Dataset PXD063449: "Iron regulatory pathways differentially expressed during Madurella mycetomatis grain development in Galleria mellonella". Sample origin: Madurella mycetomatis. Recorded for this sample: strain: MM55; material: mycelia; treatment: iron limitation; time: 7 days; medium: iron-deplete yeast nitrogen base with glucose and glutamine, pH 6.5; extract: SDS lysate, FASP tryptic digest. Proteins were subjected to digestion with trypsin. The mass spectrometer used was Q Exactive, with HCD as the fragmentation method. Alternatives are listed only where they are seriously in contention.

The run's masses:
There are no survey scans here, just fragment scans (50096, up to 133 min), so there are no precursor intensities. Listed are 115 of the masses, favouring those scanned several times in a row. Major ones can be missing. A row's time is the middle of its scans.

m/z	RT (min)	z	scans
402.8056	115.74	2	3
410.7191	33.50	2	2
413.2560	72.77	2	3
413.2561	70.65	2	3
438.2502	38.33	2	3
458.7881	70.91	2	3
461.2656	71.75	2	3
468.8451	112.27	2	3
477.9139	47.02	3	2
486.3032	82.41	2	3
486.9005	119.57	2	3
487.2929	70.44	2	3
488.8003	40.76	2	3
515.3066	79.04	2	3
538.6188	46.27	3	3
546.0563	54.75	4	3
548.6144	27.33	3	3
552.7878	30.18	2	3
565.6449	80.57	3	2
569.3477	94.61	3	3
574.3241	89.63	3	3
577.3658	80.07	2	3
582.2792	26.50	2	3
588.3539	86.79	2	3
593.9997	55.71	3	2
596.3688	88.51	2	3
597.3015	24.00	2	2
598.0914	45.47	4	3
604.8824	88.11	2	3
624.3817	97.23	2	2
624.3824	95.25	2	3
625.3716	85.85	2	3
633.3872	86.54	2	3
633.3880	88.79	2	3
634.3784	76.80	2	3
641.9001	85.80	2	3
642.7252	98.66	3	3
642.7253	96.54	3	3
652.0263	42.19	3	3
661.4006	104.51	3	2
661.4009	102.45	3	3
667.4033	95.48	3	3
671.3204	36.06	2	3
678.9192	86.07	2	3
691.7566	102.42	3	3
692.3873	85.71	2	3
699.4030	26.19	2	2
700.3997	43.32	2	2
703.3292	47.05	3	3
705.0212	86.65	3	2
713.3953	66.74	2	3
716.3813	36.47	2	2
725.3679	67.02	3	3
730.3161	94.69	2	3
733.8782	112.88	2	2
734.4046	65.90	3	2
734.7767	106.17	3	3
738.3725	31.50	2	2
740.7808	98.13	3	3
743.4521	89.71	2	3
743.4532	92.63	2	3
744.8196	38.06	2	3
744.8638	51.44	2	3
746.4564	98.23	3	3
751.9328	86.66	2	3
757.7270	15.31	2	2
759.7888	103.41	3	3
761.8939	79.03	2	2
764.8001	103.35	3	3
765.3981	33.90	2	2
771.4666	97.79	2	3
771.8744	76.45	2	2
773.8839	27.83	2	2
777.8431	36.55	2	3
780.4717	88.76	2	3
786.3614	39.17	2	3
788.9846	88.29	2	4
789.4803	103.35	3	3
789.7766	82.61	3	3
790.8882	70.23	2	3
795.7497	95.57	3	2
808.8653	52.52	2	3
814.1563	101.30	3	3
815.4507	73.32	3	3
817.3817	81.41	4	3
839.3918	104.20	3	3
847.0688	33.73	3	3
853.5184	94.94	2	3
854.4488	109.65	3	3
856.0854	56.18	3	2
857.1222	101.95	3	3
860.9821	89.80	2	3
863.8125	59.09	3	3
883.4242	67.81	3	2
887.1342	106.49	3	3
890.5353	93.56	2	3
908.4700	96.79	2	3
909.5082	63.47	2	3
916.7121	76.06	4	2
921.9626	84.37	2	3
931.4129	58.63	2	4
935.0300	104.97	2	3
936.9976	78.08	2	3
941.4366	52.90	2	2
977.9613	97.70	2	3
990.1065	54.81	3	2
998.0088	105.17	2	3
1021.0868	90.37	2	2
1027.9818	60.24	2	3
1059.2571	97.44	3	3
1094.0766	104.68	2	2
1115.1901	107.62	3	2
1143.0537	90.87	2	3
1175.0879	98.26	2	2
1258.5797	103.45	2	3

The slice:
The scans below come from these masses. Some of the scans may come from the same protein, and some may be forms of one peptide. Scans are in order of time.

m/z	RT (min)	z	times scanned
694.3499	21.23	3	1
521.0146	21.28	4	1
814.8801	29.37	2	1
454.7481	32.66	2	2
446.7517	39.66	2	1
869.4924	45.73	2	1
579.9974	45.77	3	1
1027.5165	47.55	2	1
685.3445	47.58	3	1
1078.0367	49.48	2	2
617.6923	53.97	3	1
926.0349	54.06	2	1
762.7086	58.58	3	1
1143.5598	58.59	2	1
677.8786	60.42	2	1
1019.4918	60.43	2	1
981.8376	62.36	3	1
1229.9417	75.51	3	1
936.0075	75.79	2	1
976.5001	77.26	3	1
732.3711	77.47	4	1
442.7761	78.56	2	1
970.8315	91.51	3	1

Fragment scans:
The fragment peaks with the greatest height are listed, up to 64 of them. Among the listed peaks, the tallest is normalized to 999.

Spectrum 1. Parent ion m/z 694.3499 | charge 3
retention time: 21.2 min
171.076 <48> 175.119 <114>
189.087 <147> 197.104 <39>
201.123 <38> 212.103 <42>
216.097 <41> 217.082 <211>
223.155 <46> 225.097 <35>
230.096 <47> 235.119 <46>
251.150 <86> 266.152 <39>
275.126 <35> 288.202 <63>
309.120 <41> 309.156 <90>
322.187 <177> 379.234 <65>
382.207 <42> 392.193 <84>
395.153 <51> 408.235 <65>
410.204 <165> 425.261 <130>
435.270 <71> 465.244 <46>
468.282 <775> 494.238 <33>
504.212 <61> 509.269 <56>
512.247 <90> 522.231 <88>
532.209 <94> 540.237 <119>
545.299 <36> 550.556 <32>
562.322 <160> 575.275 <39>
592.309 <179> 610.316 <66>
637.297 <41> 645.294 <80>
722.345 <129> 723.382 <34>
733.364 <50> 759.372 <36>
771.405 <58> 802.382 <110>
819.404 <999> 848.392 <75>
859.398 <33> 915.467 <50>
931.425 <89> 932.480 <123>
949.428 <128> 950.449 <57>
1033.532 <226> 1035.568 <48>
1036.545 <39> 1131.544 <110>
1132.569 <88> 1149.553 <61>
Fragment assignments: 175.12 y1 +R; 288.20 y2 +I; 425.26 y3 +H; 562.32 y4 +H; 722.35 y5 +C(+57.02); 819.40 y6 +P; 410.20 y6++; 932.48 y7 +I; 1033.53 y8 +T; 771.41 y13++; 217.08 b2 +SE; 540.24 b5 +VSH; 637.30 b6 +P; 848.39 b8 +PN; 949.43 b9 +T; 1149.55 b11 +VT; 575.28 b11++; 408.24 y3-NH3; 545.30 y4-NH3; 802.38 y6-NH3; 915.47 y7-NH3; 522.23 b5-H2O; 931.43 b9-H2O; 1131.54 b11-H2O; 189.09 a2; 512.25 a5; 197.10 internal SH-CO; 201.12 internal TV; 212.10 internal PN; 216.10 internal NT; 223.16 internal HI-CO; 225.10 internal SH; 235.12 internal HP; 251.15 internal HI; 275.13 internal HH; 309.16 internal PPN; 509.27 internal PPNTV; 532.21 internal PC(+57.02)HH; 610.32 internal PPNTVT; 645.29 internal PC(+57.02)HHI
Plausible peptides:
  SEVSHPPNTVTIPC(+57.02)HHIR - 99%
Protein: Woronin body major protein (MMYC01_210420, A0A175VPL2)

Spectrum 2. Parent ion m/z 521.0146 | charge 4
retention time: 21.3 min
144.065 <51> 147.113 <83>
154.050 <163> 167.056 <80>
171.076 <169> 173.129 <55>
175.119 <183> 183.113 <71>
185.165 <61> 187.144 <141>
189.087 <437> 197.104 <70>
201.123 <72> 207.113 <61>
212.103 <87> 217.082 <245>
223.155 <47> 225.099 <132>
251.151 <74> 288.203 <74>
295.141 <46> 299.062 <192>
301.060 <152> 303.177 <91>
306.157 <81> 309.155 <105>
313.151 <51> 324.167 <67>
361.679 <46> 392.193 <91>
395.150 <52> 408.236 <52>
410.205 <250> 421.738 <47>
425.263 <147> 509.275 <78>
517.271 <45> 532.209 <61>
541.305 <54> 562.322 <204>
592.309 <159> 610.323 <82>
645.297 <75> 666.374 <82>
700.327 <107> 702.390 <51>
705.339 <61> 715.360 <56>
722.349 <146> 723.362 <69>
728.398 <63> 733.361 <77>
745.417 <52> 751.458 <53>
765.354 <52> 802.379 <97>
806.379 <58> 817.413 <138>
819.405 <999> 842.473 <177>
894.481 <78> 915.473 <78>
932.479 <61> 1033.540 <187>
The same neutral mass as scan 1, at another charge and at about the same time. Shared peaks include that scan's y2, y3, y4, y5, y6, y6++, y7 and y8.
Fragment assignments: 175.12 y1 +R; 288.20 y2 +I; 425.26 y3 +H; 562.32 y4 +H; 722.35 y5 +C(+57.02); 361.68 y5++; 819.41 y6 +P; 410.21 y6++; 932.48 y7 +I; 1033.54 y8 +T; 517.27 y8++; 217.08 b2 +SE; 408.24 y3-NH3; 802.38 y6-NH3; 915.47 y7-NH3; 189.09 a2; 173.13 internal TV-CO; 183.11 internal TV-H2O; 197.10 internal SH-CO; 201.12 internal TV; 212.10 internal PN; 223.16 internal HI-CO; 225.10 internal SH; 251.15 internal HI; 295.14 internal PNT-H2O; 306.16 internal VSH-H2O; 309.16 internal PPN; 313.15 internal PNT; 324.17 internal VSH; 395.15 internal PC(+57.02)H; 509.28 internal PPNTV; 532.21 internal PC(+57.02)HH; 610.32 internal PPNTVT; 645.30 internal PC(+57.02)HHI
Plausible peptides:
  SEVSHPPNTVTIPC(+57.02)HHIR - 99%
Protein: Woronin body major protein (MMYC01_210420, A0A175VPL2)

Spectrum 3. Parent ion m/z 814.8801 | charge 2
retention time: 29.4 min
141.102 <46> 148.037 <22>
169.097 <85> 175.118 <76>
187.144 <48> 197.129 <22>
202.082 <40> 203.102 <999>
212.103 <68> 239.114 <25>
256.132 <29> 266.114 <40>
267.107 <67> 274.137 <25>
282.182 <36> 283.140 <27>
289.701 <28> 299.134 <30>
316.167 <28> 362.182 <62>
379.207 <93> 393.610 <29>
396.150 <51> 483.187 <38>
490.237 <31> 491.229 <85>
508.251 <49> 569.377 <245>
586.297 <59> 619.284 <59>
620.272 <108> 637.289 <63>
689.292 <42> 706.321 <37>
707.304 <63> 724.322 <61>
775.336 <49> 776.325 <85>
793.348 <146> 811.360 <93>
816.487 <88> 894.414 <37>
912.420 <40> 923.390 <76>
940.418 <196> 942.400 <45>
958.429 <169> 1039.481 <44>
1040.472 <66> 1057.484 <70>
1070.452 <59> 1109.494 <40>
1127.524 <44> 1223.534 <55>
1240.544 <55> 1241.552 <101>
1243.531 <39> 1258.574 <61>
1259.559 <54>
Fragment assignments: 203.10 y2 +PS; 274.14 y3 +A; 379.21 b3 +QLH; 508.25 b4 +E; 637.29 b5 +E; 724.32 b6 +S; 811.36 b7 +S; 958.43 b8 +F; 1057.48 b9 +V; 1258.57 b11 +SN; 256.13 y3-H2O; 362.18 b3-NH3; 490.24 b4-H2O; 491.23 b4-NH3; 619.28 b5-H2O; 620.27 b5-NH3; 706.32 b6-H2O; 707.30 b6-NH3; 793.35 b7-H2O; 940.42 b8-H2O; 1039.48 b9-H2O; 1040.47 b9-NH3; 1240.54 b11-H2O; 1241.55 b11-NH3; 141.10 internal PA-CO; 169.10 internal PA; 202.08 internal SN; 212.10 internal NP; 239.11 internal HE-CO; 267.11 internal HE; 283.14 internal NPA; 299.13 internal SNP; 396.15 internal HEE
Plausible peptides:
  QLHEESSFVSNPAPS - 99%
Protein: Woronin body major protein (MMYC01_210420, A0A175VPL2)

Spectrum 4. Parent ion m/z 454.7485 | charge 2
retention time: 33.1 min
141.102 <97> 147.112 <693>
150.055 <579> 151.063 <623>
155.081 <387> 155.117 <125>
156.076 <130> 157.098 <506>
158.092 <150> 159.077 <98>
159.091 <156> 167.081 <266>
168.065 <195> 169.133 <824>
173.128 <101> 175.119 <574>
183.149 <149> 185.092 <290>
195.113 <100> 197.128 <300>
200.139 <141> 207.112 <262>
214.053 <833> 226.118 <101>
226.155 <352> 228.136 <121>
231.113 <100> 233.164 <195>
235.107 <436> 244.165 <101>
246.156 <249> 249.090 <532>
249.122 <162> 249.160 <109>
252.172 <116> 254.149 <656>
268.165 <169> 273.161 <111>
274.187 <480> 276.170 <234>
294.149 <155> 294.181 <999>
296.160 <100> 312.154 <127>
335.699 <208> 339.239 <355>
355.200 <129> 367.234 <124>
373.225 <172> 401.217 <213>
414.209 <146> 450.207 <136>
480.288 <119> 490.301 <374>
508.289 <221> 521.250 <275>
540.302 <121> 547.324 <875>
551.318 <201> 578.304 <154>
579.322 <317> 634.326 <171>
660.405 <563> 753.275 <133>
Fragment assignments: 147.11 y1 +K; 294.18 y2 +F; 490.30 y4 +PV; 547.32 y5 +G; 660.41 y6 +I; 249.09 b2 +TM(+15.99); 276.17 y2-H2O; 185.09 b2-CH4SO; 551.32 b6-CH4SO; 254.15 internal GPV; 268.17 internal IGP; 367.23 internal IGPV; 401.22 internal GPVF
Plausible peptides:
  TM(+15.99)IGPVFK - 99%
Protein: Woronin body major protein (MMYC01_210420, A0A175VPL2)

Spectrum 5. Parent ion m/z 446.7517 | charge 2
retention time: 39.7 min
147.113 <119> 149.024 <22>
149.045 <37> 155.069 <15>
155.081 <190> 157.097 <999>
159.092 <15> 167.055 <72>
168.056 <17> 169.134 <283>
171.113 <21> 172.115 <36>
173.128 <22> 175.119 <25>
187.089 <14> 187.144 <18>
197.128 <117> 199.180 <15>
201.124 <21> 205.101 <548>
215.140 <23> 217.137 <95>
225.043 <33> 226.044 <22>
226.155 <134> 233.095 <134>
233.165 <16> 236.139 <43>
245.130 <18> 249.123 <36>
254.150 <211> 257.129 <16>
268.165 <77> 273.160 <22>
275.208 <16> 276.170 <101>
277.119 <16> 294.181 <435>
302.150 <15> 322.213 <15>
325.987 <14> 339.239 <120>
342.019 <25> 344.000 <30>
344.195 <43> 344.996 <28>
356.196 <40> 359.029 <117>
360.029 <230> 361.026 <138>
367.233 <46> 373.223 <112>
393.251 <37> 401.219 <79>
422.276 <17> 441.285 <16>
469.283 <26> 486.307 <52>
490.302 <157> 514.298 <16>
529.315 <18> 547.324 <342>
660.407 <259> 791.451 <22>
Compared with scan 4, the neutral mass is about 15.99 Da lighter. The peaks in common include scan 4's y1, y2, y4, y5 and y6. Shifted by that mass: that scan's b2 to 233.10.
Fragment assignments: 147.11 y1 +K; 294.18 y2 +F; 393.25 y3 +V; 490.30 y4 +P; 547.32 y5 +G; 660.41 y6 +I; 791.45 y7 +M; 233.10 b2 +TM; 276.17 y2-H2O; 205.10 a2; 254.15 internal GPV; 268.17 internal IGP; 344.20 internal PVF; 367.23 internal IGPV; 401.22 internal GPVF
Plausible peptides:
  TMIGPVFK - 99%
Protein: Woronin body major protein (MMYC01_210420, A0A175VPL2)

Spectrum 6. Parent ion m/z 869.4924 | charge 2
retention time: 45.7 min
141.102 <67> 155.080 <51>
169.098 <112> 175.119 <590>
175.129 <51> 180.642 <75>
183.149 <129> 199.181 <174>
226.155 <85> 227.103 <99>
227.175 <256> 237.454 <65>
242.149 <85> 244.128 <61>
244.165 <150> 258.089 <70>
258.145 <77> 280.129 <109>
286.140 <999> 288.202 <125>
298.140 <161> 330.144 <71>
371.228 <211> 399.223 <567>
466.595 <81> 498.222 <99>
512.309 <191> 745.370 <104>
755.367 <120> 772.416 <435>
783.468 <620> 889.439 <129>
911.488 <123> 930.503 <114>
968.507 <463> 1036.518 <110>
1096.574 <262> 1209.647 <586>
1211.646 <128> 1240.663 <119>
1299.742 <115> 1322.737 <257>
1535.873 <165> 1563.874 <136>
Fragment assignments: 175.12 y1 +R; 288.20 y2 +I; 772.42 y6; 783.47 y13++; 286.14 b3 +GDI; 399.22 b4 +L; 512.31 b5 +I; 1563.87 b14; 911.49 y7-NH3; 968.51 y8-NH3; 1096.57 y9-NH3; 1209.65 y10-NH3; 1322.74 y11-NH3; 258.15 a3; 371.23 a4; 1535.87 a14; 199.18 internal IL-CO; 227.18 internal IL; 242.15 internal LQ; 258.09 internal PC(+57.02)
Plausible peptides:
  GDILILQGRPC(+57.02)QVIR - 99%
Protein: Woronin body major protein (MMYC01_210420, A0A175VPL2)

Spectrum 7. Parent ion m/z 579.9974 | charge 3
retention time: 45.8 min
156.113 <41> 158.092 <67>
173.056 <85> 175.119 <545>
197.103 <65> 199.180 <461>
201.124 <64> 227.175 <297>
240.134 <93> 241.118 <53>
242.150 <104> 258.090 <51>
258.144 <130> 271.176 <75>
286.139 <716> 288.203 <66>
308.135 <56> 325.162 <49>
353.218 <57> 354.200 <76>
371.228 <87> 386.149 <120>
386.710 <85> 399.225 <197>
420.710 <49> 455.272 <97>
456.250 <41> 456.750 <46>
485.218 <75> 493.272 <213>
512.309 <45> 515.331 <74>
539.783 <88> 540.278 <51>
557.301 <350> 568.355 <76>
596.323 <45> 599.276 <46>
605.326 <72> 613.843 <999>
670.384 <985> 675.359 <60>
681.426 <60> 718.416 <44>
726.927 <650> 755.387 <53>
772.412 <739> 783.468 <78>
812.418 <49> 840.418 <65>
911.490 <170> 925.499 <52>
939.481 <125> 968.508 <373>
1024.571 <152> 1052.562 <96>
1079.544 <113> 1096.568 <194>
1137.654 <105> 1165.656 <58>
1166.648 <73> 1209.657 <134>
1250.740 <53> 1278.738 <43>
Same neutral mass as scan 6, in a different charge state and at about the same time. The peaks in common include scan 6's b3, b4, b5, y1, y2, y6 and y13++.
Fragment assignments: 175.12 y1 +R; 288.20 y2 +I; 515.33 y4 +QV; 675.36 y5 +C(+57.02); 772.41 y6 +P; 386.71 y6++; 493.27 y8++ +GR; 557.30 y9++ +Q; 613.84 y10++ +L; 670.38 y11++ +I; 726.93 y12++ +L; 783.47 y13++ +I; 173.06 b2 +GD; 286.14 b3 +I; 399.23 b4 +L; 512.31 b5 +I; 158.09 y1-NH3; 271.18 y2-NH3; 755.39 y6-NH3; 911.49 y7-NH3; 456.25 y7-NH3++; 968.51 y8-NH3; 1096.57 y9-NH3; 1209.66 y10-NH3; 605.33 y10-NH3++; 718.42 y12-NH3++; 258.14 a3; 371.23 a4; 199.18 internal IL-CO; 227.18 internal IL; 242.15 internal LQ; 258.09 internal PC(+57.02); 386.15 internal PC(+57.02)Q; 455.27 internal LQGR; 485.22 internal PC(+57.02)QV; 456.75 y7-NH3++ isotope
Plausible peptides:
  GDILILQGRPC(+57.02)QVIR - 99%
Protein: Woronin body major protein (MMYC01_210420, A0A175VPL2)

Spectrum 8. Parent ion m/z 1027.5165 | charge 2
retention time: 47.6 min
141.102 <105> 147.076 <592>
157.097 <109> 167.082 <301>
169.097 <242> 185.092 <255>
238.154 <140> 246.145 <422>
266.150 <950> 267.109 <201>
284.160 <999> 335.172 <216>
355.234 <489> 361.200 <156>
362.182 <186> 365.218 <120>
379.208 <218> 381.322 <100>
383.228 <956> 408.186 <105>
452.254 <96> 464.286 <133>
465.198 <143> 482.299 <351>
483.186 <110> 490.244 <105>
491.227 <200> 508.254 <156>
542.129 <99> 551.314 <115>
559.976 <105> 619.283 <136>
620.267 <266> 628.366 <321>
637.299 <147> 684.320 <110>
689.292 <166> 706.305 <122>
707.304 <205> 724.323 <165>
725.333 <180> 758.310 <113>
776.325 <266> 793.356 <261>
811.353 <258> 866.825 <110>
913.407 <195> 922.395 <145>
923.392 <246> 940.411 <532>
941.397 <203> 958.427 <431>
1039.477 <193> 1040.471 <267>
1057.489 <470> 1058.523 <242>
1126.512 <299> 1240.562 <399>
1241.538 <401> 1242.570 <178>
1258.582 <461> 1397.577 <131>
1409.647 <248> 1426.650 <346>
Against scan 3, this peptide measures about 425.27 Da heavier. Shared peaks include that scan's b3, b4, b5, b6, b7, b8, b9 and b11. Moved by the same mass: that scan's y2 to 628.37 (y6 here).
Fragment assignments: 147.08 y1 +Q; 246.15 y2 +V; 628.37 y6; 379.21 b3 +QLH; 508.25 b4 +E; 637.30 b5 +E; 724.32 b6 +S; 811.35 b7 +S; 958.43 b8 +F; 1057.49 b9 +V; 1258.58 b11 +SN; 1426.65 b13 +PA; 361.20 b3-H2O; 362.18 b3-NH3; 490.24 b4-H2O; 491.23 b4-NH3; 619.28 b5-H2O; 620.27 b5-NH3; 706.31 b6-H2O; 707.30 b6-NH3; 793.36 b7-H2O; 940.41 b8-H2O; 941.40 b8-NH3; 1039.48 b9-H2O; 1040.47 b9-NH3; 1126.51 b10-H2O; 1240.56 b11-H2O; 1241.54 b11-NH3; 1409.65 b13-NH3; 141.10 internal PA-CO; 157.10 internal PS-CO; 167.08 internal PS-H2O; 169.10 internal PA; 185.09 internal PS; 266.15 internal PAP; 267.11 internal HE; 284.16 internal PSV; 383.23 internal PSVV; 452.25 internal PAPSV; 482.30 internal PSVVV; 483.19 internal HEES; 551.31 internal PAPSVV
Plausible peptides:
  QLHEESSFVSNPAPSVVVQ - 99%
Protein: Woronin body major protein (MMYC01_210420, A0A175VPL2)

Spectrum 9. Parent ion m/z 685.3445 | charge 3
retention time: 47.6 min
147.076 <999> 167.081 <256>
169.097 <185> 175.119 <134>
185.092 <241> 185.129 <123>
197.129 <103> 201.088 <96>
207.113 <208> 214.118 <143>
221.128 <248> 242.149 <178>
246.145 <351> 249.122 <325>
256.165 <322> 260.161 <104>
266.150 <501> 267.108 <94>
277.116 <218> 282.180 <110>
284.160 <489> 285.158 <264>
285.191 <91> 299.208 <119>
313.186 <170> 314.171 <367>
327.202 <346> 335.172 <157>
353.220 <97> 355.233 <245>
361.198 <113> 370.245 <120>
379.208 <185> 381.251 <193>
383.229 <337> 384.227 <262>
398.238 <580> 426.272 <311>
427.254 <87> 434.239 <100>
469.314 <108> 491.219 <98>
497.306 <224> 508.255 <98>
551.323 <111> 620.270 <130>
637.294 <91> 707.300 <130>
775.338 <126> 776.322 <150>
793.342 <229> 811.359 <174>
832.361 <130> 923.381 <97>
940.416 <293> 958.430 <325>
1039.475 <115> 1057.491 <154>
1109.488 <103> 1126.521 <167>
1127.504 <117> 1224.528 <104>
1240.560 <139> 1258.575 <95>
Same neutral mass as scan 8, at another charge and at about the same time. The peaks in common include that scan's b4, b5, b7, b8, b9, b11, y1 and y2.
Fragment assignments: 147.08 y1 +Q; 246.15 y2 +V; 242.15 b2 +QL; 379.21 b3 +H; 508.26 b4 +E; 637.29 b5 +E; 811.36 b7 +SS; 958.43 b8 +F; 1057.49 b9 +V; 1258.58 b11 +SN; 327.20 y3-H2O; 426.27 y4-H2O; 427.25 y4-NH3; 361.20 b3-H2O; 491.22 b4-NH3; 620.27 b5-NH3; 707.30 b6-NH3; 793.34 b7-H2O; 940.42 b8-H2O; 1039.48 b9-H2O; 1126.52 b10-H2O; 1127.50 b10-NH3; 1240.56 b11-H2O; 266.15 internal PAP; 284.16 internal PSV; 383.23 internal PSVV
Plausible peptides:
  QLHEESSFVSNPAPSVVVQ - 99%
Protein: Woronin body major protein (MMYC01_210420, A0A175VPL2)

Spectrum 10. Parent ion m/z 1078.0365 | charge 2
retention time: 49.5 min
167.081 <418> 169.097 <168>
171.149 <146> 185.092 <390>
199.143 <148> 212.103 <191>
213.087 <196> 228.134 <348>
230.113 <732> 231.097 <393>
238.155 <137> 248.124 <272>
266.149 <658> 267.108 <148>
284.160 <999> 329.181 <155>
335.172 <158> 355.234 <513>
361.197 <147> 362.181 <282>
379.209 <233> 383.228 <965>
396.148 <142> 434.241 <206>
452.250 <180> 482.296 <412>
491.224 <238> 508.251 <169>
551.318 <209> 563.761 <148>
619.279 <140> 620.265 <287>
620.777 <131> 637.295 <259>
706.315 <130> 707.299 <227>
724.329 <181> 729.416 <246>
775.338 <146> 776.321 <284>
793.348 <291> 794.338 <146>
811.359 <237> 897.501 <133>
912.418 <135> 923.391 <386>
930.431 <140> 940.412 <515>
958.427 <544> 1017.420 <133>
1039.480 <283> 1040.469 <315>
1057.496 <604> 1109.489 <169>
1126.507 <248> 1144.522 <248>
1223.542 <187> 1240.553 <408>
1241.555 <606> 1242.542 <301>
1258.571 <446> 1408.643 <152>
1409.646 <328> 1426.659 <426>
Compared with scan 8, this peptide measures about 101.04 Da heavier. Recurring here: that scan's b4, b5, b6, b7, b8, b9, b11 and b13. Moved by the same mass: that scan's y6 to 729.42 (y7 here).
Fragment assignments: 248.12 y2 +QT; 729.42 y7; 897.50 y9 +PA; 379.21 b3 +QLH; 508.25 b4 +E; 637.30 b5 +E; 724.33 b6 +S; 811.36 b7 +S; 958.43 b8 +F; 1057.50 b9 +V; 1144.52 b10 +S; 1258.57 b11 +N; 1426.66 b13 +PA; 230.11 y2-H2O; 231.10 y2-NH3; 329.18 y3-H2O; 361.20 b3-H2O; 362.18 b3-NH3; 491.22 b4-NH3; 619.28 b5-H2O; 620.27 b5-NH3; 706.32 b6-H2O; 707.30 b6-NH3; 793.35 b7-H2O; 794.34 b7-NH3; 940.41 b8-H2O; 1039.48 b9-H2O; 1040.47 b9-NH3; 563.76 b10-H2O++; 1240.55 b11-H2O; 1241.56 b11-NH3; 1408.64 b13-H2O; 1409.65 b13-NH3; 930.43 a8; 167.08 internal PS-H2O; 169.10 internal PA; 171.15 internal VV-CO; 185.09 internal PS; 199.14 internal VV; 212.10 internal NP; 228.13 internal VQ; 266.15 internal PAP; 267.11 internal HE; 284.16 internal PSV; 383.23 internal PSVV; 452.25 internal PAPSV; 482.30 internal PSVVV; 551.32 internal PAPSVV
Plausible peptides:
  QLHEESSFVSNPAPSVVVQT - 99%
Protein: Woronin body major protein (MMYC01_210420, A0A175VPL2)

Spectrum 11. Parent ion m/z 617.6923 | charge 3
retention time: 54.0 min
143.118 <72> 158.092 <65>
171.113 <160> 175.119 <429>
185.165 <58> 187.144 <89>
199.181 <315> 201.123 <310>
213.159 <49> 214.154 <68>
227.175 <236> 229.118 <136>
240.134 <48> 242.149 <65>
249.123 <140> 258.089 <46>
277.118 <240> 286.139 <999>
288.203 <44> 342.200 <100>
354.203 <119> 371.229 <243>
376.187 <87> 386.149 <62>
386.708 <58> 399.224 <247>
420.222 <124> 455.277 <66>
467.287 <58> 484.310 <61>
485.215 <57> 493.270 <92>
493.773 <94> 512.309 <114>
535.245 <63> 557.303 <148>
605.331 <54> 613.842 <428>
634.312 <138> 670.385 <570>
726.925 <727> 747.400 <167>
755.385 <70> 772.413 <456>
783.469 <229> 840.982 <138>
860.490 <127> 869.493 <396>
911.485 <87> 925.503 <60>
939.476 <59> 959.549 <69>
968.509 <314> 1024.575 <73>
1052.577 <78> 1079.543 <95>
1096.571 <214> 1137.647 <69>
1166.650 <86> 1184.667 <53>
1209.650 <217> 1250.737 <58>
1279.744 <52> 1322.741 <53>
Relative to scan 7, the neutral mass is about 113.08 Da heavier. Recurring here: that scan's y6, y6++, y8++, y9++, y10++, y11++, y12++ and y13++. Shifted by that mass: scan 7's b2 to 286.14 (b3 here), b3 to 399.22 (b4 here), b4 to 512.31 (b5 here).
Fragment assignments: 175.12 y1 +R; 288.20 y2 +I; 772.41 y6; 386.71 y6++; 493.27 y8++ +GR; 557.30 y9++ +Q; 613.84 y10++ +L; 670.39 y11++ +I; 726.93 y12++ +L; 783.47 y13++ +I; 840.98 y14++ +D; 869.49 y15++ +G; 171.11 b2 +LG; 286.14 b3 +D; 399.22 b4 +I; 512.31 b5 +L; 158.09 y1-NH3; 755.39 y6-NH3; 911.49 y7-NH3; 968.51 y8-NH3; 1096.57 y9-NH3; 1209.65 y10-NH3; 605.33 y10-NH3++; 1322.74 y11-NH3; 860.49 y15-H2O++; 143.12 a2; 371.23 a4; 484.31 a5; 185.17 internal VI-CO; 199.18 internal IL-CO; 201.12 internal DI-CO; 213.16 internal VI; 214.15 internal LQ-CO; 227.18 internal IL; 229.12 internal DI; 242.15 internal LQ; 258.09 internal PC(+57.02); 342.20 internal DIL; 386.15 internal PC(+57.02)Q; 485.22 internal PC(+57.02)QV; 493.77 y8++ isotope
Plausible peptides:
  LGDILILQGRPC(+57.02)QVIR - 99%
Protein: Woronin body major protein (MMYC01_210420, A0A175VPL2)

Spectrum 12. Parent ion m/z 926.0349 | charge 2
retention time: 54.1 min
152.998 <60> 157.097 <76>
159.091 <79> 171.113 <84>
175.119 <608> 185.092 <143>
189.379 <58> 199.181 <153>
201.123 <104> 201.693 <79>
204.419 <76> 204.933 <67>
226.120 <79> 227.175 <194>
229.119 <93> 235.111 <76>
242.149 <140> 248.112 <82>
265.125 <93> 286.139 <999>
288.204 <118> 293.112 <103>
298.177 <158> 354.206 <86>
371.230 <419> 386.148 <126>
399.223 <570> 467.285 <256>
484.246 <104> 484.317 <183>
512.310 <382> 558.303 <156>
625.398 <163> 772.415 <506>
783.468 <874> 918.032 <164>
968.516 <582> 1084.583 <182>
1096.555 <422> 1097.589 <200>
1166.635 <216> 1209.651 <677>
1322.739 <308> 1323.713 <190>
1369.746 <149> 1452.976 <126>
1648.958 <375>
The same neutral mass as scan 11, at another charge and at about the same time. Recurring here: that scan's b2, b3, b4, b5, y1, y2, y6 and y13++.
Fragment assignments: 175.12 y1 +R; 288.20 y2 +I; 772.42 y6; 783.47 y13++; 171.11 b2 +LG; 286.14 b3 +D; 399.22 b4 +I; 512.31 b5 +L; 625.40 b6 +I; 968.52 y8-NH3; 1096.56 y9-NH3; 1209.65 y10-NH3; 1322.74 y11-NH3; 371.23 a4; 484.32 a5; 199.18 internal IL-CO; 201.12 internal DI-CO; 227.18 internal IL; 229.12 internal DI; 242.15 internal LQ; 386.15 internal PC(+57.02)Q
Plausible peptides:
  LGDILILQGRPC(+57.02)QVIR - 99%
Protein: Woronin body major protein (MMYC01_210420, A0A175VPL2)

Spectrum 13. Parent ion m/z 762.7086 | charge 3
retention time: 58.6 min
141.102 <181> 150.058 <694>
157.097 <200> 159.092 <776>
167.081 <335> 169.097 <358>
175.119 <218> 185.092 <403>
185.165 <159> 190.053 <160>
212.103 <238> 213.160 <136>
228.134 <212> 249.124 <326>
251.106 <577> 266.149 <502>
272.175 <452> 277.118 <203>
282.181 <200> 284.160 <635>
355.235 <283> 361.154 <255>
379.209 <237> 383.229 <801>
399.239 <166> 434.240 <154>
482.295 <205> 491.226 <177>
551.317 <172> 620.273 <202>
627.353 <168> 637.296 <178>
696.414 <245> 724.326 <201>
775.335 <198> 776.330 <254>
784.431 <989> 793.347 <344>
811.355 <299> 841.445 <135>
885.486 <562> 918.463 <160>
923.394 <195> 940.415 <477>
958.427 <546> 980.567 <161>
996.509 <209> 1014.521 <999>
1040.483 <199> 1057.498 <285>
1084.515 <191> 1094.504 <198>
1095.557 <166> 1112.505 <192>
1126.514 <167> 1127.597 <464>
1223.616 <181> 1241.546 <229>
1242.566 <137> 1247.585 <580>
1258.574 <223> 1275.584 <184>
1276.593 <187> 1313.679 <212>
Relative to scan 10, this peptide measures about 131.05 Da heavier. Shared peaks include that scan's b3, b5, b6, b7, b8, b9 and b11.
Fragment assignments: 150.06 y1 +M; 251.11 y2 +T; 379.21 b3 +QLH; 637.30 b5 +EE; 724.33 b6 +S; 811.36 b7 +S; 958.43 b8 +F; 1057.50 b9 +V; 1258.57 b11 +SN; 361.15 y3-H2O; 491.23 b4-NH3; 620.27 b5-NH3; 793.35 b7-H2O; 940.42 b8-H2O; 1126.51 b10-H2O; 1241.55 b11-NH3; 266.15 internal PAP; 284.16 internal PSV; 383.23 internal PSVV; 482.30 internal PSVVV; 551.32 internal PAPSVV
Plausible peptides:
  QLHEESSFVSNPAPSVVVQTM - 90%
Protein: Woronin body major protein (MMYC01_210420, A0A175VPL2)

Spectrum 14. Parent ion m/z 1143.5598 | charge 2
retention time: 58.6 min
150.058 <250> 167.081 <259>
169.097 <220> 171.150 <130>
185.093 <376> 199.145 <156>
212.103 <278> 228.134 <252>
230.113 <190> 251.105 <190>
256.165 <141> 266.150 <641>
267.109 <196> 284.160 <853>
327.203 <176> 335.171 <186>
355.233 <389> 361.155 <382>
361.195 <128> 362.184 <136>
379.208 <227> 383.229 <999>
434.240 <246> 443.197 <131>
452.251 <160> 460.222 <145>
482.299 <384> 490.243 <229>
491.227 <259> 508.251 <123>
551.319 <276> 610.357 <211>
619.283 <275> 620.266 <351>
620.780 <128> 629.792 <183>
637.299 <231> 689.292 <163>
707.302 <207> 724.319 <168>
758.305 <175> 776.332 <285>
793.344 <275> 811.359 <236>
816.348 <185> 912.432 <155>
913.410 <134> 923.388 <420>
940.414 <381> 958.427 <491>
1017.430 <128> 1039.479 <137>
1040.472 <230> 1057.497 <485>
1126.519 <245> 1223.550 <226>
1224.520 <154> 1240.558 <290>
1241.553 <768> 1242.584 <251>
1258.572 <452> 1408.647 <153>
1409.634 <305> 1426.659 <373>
Same neutral mass as scan 13, at another charge and at about the same time. Shared peaks include scan 13's b5, b6, b7, b8, b9, b11, y1 and y2.
Fragment assignments: 150.06 y1 +M; 251.11 y2 +T; 379.21 b3 +QLH; 508.25 b4 +E; 637.30 b5 +E; 724.32 b6 +S; 811.36 b7 +S; 958.43 b8 +F; 1057.50 b9 +V; 1258.57 b11 +SN; 629.79 b11++; 1426.66 b13 +PA; 361.16 y3-H2O; 460.22 y4-H2O; 361.20 b3-H2O; 362.18 b3-NH3; 490.24 b4-H2O; 491.23 b4-NH3; 619.28 b5-H2O; 620.27 b5-NH3; 707.30 b6-NH3; 793.34 b7-H2O; 940.41 b8-H2O; 1039.48 b9-H2O; 1040.47 b9-NH3; 1126.52 b10-H2O; 1240.56 b11-H2O; 1241.55 b11-NH3; 620.78 b11-H2O++; 1408.65 b13-H2O; 1409.63 b13-NH3; 167.08 internal PS-H2O; 169.10 internal PA; 171.15 internal VV-CO; 185.09 internal PS; 199.15 internal VV; 212.10 internal NP; 228.13 internal VQ; 230.11 internal QT; 266.15 internal PAP; 267.11 internal HE; 284.16 internal PSV; 327.20 internal VVQ; 383.23 internal PSVV; 452.25 internal PAPSV; 482.30 internal PSVVV; 551.32 internal PAPSVV; 610.36 internal PSVVVQ
Plausible peptides:
  QLHEESSFVSNPAPSVVVQTM - 99%
Protein: Woronin body major protein (MMYC01_210420, A0A175VPL2)

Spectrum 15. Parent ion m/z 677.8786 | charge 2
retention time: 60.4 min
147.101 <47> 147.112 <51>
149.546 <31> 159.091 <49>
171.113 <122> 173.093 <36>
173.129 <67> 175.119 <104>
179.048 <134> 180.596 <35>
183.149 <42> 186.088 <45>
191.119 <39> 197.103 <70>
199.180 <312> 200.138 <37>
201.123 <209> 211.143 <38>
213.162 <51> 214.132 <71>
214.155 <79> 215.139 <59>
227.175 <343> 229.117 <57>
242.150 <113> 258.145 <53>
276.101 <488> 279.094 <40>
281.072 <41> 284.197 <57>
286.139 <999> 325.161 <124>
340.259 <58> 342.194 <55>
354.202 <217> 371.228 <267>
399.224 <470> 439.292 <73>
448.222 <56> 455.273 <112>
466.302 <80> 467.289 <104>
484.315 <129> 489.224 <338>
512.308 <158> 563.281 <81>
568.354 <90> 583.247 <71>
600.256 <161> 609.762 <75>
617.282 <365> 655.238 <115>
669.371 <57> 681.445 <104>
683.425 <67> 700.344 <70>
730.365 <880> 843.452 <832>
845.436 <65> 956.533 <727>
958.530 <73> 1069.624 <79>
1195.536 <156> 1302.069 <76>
Compared with scan 11, this peptide measures about 496.31 Da lighter. Recurring here: scan 11's b2, b3, b4 and b5. Moved by the same mass: scan 11's y6 to 276.10 (y2 here).
Fragment assignments: 179.05 y1 +C(+57.02); 276.10 y2 +P; 489.22 y4 +GR; 617.28 y5 +Q; 730.37 y6 +L; 843.45 y7 +I; 956.53 y8 +L; 1069.62 y9 +I; 171.11 b2 +LG; 286.14 b3 +D; 399.22 b4 +I; 512.31 b5 +L; 600.26 y5-NH3; 258.15 a3; 371.23 a4; 484.32 a5; 669.37 precursor-NH3++; 186.09 internal QG; 199.18 internal IL-CO; 201.12 internal DI-CO; 214.13 internal GR; 214.16 internal LQ-CO; 227.18 internal IL; 229.12 internal DI; 242.15 internal LQ; 340.26 internal ILI; 455.27 internal LQGR
Plausible peptides:
  LGDILILQGRPC(+57.02) - 99%
Protein: Woronin body major protein (MMYC01_210420, A0A175VPL2)

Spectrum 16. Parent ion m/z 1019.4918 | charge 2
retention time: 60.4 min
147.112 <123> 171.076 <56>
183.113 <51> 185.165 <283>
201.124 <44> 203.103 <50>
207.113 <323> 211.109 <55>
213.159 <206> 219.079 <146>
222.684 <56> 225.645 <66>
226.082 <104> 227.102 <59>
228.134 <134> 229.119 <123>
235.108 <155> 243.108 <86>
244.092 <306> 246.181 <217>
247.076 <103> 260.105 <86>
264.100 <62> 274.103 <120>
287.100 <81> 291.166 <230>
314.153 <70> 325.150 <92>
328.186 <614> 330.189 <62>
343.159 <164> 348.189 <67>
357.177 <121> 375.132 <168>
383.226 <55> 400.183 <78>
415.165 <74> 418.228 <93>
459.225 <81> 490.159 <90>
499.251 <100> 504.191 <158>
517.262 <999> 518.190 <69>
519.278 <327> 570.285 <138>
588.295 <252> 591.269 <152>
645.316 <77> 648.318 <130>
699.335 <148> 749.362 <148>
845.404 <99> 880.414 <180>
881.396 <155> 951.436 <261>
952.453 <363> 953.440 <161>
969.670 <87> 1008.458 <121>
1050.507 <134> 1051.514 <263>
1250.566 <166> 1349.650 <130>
Fragment assignments: 147.11 y1 +K; 246.18 y2 +V; 418.23 y4 +GD; 519.28 y5 +T; 648.32 y6 +E; 749.36 y7 +T; 880.41 y8 +M; 951.44 y9 +A; 1050.51 y10 +V; 213.16 b2 +VL; 328.19 b3 +D; 459.23 b4 +M; 185.17 a2; 274.10 internal TGD; 287.10 internal DGN; 375.13 internal DMQ; 400.18 internal DGNI; 490.16 internal DMQD; 1051.51 y10 isotope
Plausible peptides:
  VLDMQDGNIVAMTETGDVK picked at isotope +2 - 99%
Protein: Woronin body major protein (MMYC01_210420, A0A175VPL2)

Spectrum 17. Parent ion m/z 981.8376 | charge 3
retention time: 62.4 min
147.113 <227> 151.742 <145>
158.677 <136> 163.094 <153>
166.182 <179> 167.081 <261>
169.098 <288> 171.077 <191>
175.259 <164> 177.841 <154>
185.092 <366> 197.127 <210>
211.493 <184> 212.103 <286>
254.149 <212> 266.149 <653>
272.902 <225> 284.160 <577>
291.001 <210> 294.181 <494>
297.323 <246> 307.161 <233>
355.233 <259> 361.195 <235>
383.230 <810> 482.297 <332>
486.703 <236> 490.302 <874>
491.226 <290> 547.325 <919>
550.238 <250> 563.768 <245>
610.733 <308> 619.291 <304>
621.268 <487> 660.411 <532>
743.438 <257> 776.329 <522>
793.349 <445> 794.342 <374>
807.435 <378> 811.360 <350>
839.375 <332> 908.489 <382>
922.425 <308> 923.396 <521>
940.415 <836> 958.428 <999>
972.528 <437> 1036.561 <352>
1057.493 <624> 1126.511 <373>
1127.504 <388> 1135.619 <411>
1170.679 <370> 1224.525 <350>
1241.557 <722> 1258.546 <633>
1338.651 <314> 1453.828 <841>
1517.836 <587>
Relative to scan 4, the neutral mass is about 2035.01 Da heavier. Shared peaks include that scan's y1, y2, y4, y5 and y6.
Fragment assignments: 147.11 y1 +K; 294.18 y2 +F; 197.13 y3++ +V; 490.30 y4 +P; 547.33 y5 +G; 660.41 y6 +I; 807.44 y7 +M(+15.99); 908.49 y8 +T; 1036.56 y9 +Q; 1135.62 y10 +V; 1517.84 y14; 811.36 b7; 958.43 b8 +F; 1057.49 b9 +V; 361.20 b3-H2O; 491.23 b4-NH3; 619.29 b5-H2O; 793.35 b7-H2O; 940.42 b8-H2O; 1126.51 b10-H2O; 1127.50 b10-NH3; 563.77 b10-H2O++; 1241.56 b11-NH3; 621.27 b11-NH3++; 167.08 internal PS-H2O; 169.10 internal PA; 185.09 internal PS; 212.10 internal NP; 254.15 internal GPV; 266.15 internal PAP; 284.16 internal PSV; 383.23 internal PSVV; 482.30 internal PSVVV
Plausible peptides:
  QLHEESSFVSNPAPSVVVQTM(+15.99)IGPVFK - 99%
Protein: Woronin body major protein (MMYC01_210420, A0A175VPL2)

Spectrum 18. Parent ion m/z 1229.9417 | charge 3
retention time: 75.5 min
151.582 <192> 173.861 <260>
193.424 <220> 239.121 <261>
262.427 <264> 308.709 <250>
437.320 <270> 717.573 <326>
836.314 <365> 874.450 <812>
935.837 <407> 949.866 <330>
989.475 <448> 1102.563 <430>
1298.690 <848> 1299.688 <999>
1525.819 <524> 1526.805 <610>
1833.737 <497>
Fragment assignments: 874.45 y7; 989.48 y8 +D; 1102.56 y9 +I; 1298.69 y11 +PV; 1525.82 y13 +NL; 1299.69 y11 isotope
Plausible peptides:
  VLDM(+15.99)QDGNIVAMTETGDVKQNLPVIDQSNLWAR picked at isotope +1 - 30%
  VLDMQDGNIVAM(+15.99)TETGDVKQNLPVIDQSNLWAR picked at isotope +1 - 20%
  none of these - 50%
Protein: Woronin body major protein (MMYC01_210420, A0A175VPL2), if the peptide is right

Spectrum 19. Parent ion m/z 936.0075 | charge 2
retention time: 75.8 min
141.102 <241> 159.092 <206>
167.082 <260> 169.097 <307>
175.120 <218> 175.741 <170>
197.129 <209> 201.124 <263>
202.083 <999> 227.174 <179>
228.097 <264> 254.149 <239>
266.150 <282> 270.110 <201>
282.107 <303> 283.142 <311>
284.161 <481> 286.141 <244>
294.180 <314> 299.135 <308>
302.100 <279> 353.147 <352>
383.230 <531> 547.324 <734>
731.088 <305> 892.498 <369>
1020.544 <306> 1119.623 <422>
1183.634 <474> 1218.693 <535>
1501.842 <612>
Fragment assignments: 294.18 y2 +FK; 547.32 y5 +GPV; 892.50 y8 +TMI; 1020.54 y9 +Q; 1119.62 y10 +V; 1218.69 y11 +V; 1501.84 y14 +PSV; 202.08 b2 +SN; 299.14 b3 +P; 282.11 b3-NH3; 353.15 b4-NH3; 141.10 internal PA-CO; 169.10 internal PA; 197.13 internal PV; 254.15 internal GPV; 266.15 internal PAP; 283.14 internal NPA; 284.16 internal PSV; 383.23 internal PSVV
Plausible peptides:
  SNPAPSVVVQTMIGPVFK - 99%
Protein: Woronin body major protein (MMYC01_210420, A0A175VPL2)

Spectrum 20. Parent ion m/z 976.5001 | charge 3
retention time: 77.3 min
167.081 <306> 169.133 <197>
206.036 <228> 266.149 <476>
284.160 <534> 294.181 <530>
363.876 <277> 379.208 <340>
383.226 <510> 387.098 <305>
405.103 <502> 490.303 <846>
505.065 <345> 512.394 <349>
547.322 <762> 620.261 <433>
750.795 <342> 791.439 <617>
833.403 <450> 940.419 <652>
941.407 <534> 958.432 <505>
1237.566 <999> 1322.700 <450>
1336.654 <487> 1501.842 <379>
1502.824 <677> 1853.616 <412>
Against scan 17, the neutral mass is about 16.01 Da lighter. Shared peaks include scan 17's b8, y2, y4 and y5. Shifted by that mass: scan 17's y7 to 791.44, y14 to 1501.84.
Fragment assignments: 294.18 y2 +FK; 490.30 y4 +PV; 547.32 y5 +G; 791.44 y7 +MI; 1501.84 y14; 379.21 b3 +QLH; 958.43 b8; 620.26 b5-NH3; 940.42 b8-H2O; 941.41 b8-NH3; 266.15 internal PAP; 284.16 internal PSV; 383.23 internal PSVV
Plausible peptides:
  QLHEESSFVSNPAPSVVVQTMIGPVFK - 90%
Protein: Woronin body major protein (MMYC01_210420, A0A175VPL2)

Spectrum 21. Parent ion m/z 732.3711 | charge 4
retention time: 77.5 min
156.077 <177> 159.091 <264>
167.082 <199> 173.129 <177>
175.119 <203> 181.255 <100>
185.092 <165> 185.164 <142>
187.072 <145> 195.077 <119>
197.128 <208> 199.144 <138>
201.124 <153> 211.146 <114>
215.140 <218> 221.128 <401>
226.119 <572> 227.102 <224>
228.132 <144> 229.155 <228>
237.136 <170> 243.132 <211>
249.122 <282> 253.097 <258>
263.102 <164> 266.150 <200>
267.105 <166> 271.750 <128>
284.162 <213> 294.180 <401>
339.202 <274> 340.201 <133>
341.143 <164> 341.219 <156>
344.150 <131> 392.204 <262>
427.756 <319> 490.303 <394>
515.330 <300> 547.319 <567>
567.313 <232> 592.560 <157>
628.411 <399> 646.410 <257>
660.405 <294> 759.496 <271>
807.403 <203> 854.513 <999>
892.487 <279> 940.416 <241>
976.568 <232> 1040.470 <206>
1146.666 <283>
Compared with scan 17, the neutral mass is about 17.04 Da lighter. The peaks in common include scan 17's y2, y3++, y4, y5 and y6. Moved by the same mass: scan 17's b9 to 1040.47.
Fragment assignments: 294.18 y2 +FK; 197.13 y3++ +V; 490.30 y4 +P; 547.32 y5 +G; 660.41 y6 +I; 1040.47 b9
Plausible peptides:
  (-17.03)-QLHEESSFVSNPAPSVVVQTM(+15.99)IGPVFK - 55%
  none of these - 45%
Protein: Woronin body major protein (MMYC01_210420, A0A175VPL2), if the peptide is right

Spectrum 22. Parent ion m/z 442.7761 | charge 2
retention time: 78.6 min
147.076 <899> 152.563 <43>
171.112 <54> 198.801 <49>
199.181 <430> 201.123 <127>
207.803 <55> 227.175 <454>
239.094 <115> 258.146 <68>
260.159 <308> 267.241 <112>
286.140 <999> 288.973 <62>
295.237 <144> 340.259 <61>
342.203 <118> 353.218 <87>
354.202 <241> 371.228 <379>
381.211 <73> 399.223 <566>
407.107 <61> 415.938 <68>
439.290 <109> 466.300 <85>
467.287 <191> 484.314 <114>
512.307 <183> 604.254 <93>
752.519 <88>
Relative to scan 15, this peptide measures about 470.21 Da lighter. Recurring here: scan 15's b2, b3, b4 and b5. Moved by the same mass: scan 15's y5 to 147.08 (y1 here), y6 to 260.16 (y2 here).
Fragment assignments: 147.08 y1 +Q; 260.16 y2 +L; 171.11 b2 +LG; 286.14 b3 +D; 399.22 b4 +I; 512.31 b5 +L; 381.21 b4-H2O; 258.15 a3; 371.23 a4; 484.31 a5; 199.18 internal IL-CO; 227.18 internal IL; 340.26 internal ILI; 342.20 internal DIL
Plausible peptides:
  LGDILILQ - 99%
Protein: Woronin body major protein (MMYC01_210420, A0A175VPL2)

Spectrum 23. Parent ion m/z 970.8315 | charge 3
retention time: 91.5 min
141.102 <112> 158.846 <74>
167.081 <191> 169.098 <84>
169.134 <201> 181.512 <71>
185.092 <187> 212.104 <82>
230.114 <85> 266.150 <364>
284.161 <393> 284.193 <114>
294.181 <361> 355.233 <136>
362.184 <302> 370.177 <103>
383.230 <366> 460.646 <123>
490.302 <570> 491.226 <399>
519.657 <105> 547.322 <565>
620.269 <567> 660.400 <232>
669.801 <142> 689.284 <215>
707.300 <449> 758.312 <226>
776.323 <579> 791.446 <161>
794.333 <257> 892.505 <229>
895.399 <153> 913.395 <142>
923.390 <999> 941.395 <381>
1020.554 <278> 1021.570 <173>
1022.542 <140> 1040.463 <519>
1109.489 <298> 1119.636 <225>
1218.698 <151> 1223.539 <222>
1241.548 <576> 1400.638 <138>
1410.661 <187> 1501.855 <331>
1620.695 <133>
Relative to scan 20, this peptide measures about 17.01 Da lighter. Recurring here: that scan's y2, y4, y5, y7 and y14.
Fragment assignments: 294.18 y2 +FK; 490.30 y4 +PV; 547.32 y5 +G; 660.40 y6 +I; 791.45 y7 +M; 892.51 y8 +T; 1020.55 y9 +Q; 1119.64 y10 +V; 1218.70 y11 +V; 1501.86 y14 +PSV; 362.18 b3 +(-17.03)-QLH; 491.23 b4 +E; 620.27 b5 +E; 707.30 b6 +S; 794.33 b7 +S; 941.40 b8 +F; 1040.46 b9 +V; 1241.55 b11 +SN; 669.80 b12++ +P; 689.28 b6-H2O; 776.32 b7-H2O; 923.39 b8-H2O; 1109.49 b10-H2O; 1223.54 b11-H2O; 141.10 internal PA-CO; 167.08 internal PS-H2O; 169.10 internal PA; 185.09 internal PS; 212.10 internal NP; 230.11 internal QT; 266.15 internal PAP; 284.16 internal PSV; 383.23 internal PSVV
Plausible peptides:
  (-17.03)-QLHEESSFVSNPAPSVVVQTMIGPVFK - 99%
Protein: Woronin body major protein (MMYC01_210420, A0A175VPL2)

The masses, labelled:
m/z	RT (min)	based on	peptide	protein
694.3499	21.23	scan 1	SEVSHPPNTVTIPC(+57.02)HHIR	Woronin body major protein (A0A175VPL2)
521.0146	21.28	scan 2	SEVSHPPNTVTIPC(+57.02)HHIR	Woronin body major protein (A0A175VPL2)
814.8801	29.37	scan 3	QLHEESSFVSNPAPS	Woronin body major protein (A0A175VPL2)
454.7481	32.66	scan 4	TM(+15.99)IGPVFK	Woronin body major protein (A0A175VPL2)
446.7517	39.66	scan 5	TMIGPVFK	Woronin body major protein (A0A175VPL2)
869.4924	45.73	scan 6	GDILILQGRPC(+57.02)QVIR	Woronin body major protein (A0A175VPL2)
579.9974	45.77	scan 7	GDILILQGRPC(+57.02)QVIR	Woronin body major protein (A0A175VPL2)
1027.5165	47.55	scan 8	QLHEESSFVSNPAPSVVVQ	Woronin body major protein (A0A175VPL2)
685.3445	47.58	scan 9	QLHEESSFVSNPAPSVVVQ	Woronin body major protein (A0A175VPL2)
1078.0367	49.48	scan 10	QLHEESSFVSNPAPSVVVQT	Woronin body major protein (A0A175VPL2)
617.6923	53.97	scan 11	LGDILILQGRPC(+57.02)QVIR	Woronin body major protein (A0A175VPL2)
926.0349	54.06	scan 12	LGDILILQGRPC(+57.02)QVIR	Woronin body major protein (A0A175VPL2)
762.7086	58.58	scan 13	QLHEESSFVSNPAPSVVVQTM	Woronin body major protein (A0A175VPL2)
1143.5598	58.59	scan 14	QLHEESSFVSNPAPSVVVQTM	Woronin body major protein (A0A175VPL2)
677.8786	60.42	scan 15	LGDILILQGRPC(+57.02)	Woronin body major protein (A0A175VPL2)
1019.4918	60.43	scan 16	VLDMQDGNIVAMTETGDVK picked at isotope +2	Woronin body major protein (A0A175VPL2)
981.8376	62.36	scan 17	QLHEESSFVSNPAPSVVVQTM(+15.99)IGPVFK	Woronin body major protein (A0A175VPL2)
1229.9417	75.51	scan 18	VLDM(+15.99)QDGNIVAMTETGDVKQNLPVIDQSNLWAR picked at isotope +1 (only a guess)	Woronin body major protein (A0A175VPL2), if the peptide is right
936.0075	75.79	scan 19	SNPAPSVVVQTMIGPVFK	Woronin body major protein (A0A175VPL2)
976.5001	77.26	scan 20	QLHEESSFVSNPAPSVVVQTMIGPVFK	Woronin body major protein (A0A175VPL2)
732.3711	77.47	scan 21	(-17.03)-QLHEESSFVSNPAPSVVVQTM(+15.99)IGPVFK (uncertain)	Woronin body major protein (A0A175VPL2), if the peptide is right
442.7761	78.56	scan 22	LGDILILQ	Woronin body major protein (A0A175VPL2)
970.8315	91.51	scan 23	(-17.03)-QLHEESSFVSNPAPSVVVQTMIGPVFK	Woronin body major protein (A0A175VPL2)

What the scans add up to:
- Scans 1, 2, 3, 4, 5, 6, 7, 8, 9, 10, 11, 12, 13, 14, 15, 16, 17, 19, 20, 22 and 23: 13 peptides of Woronin body major protein (MMYC01_210420, A0A175VPL2). These scans cover residues 241-274, 295-321 and 325-343 of its 393 residues. Scans 18 and 21 may belong here too.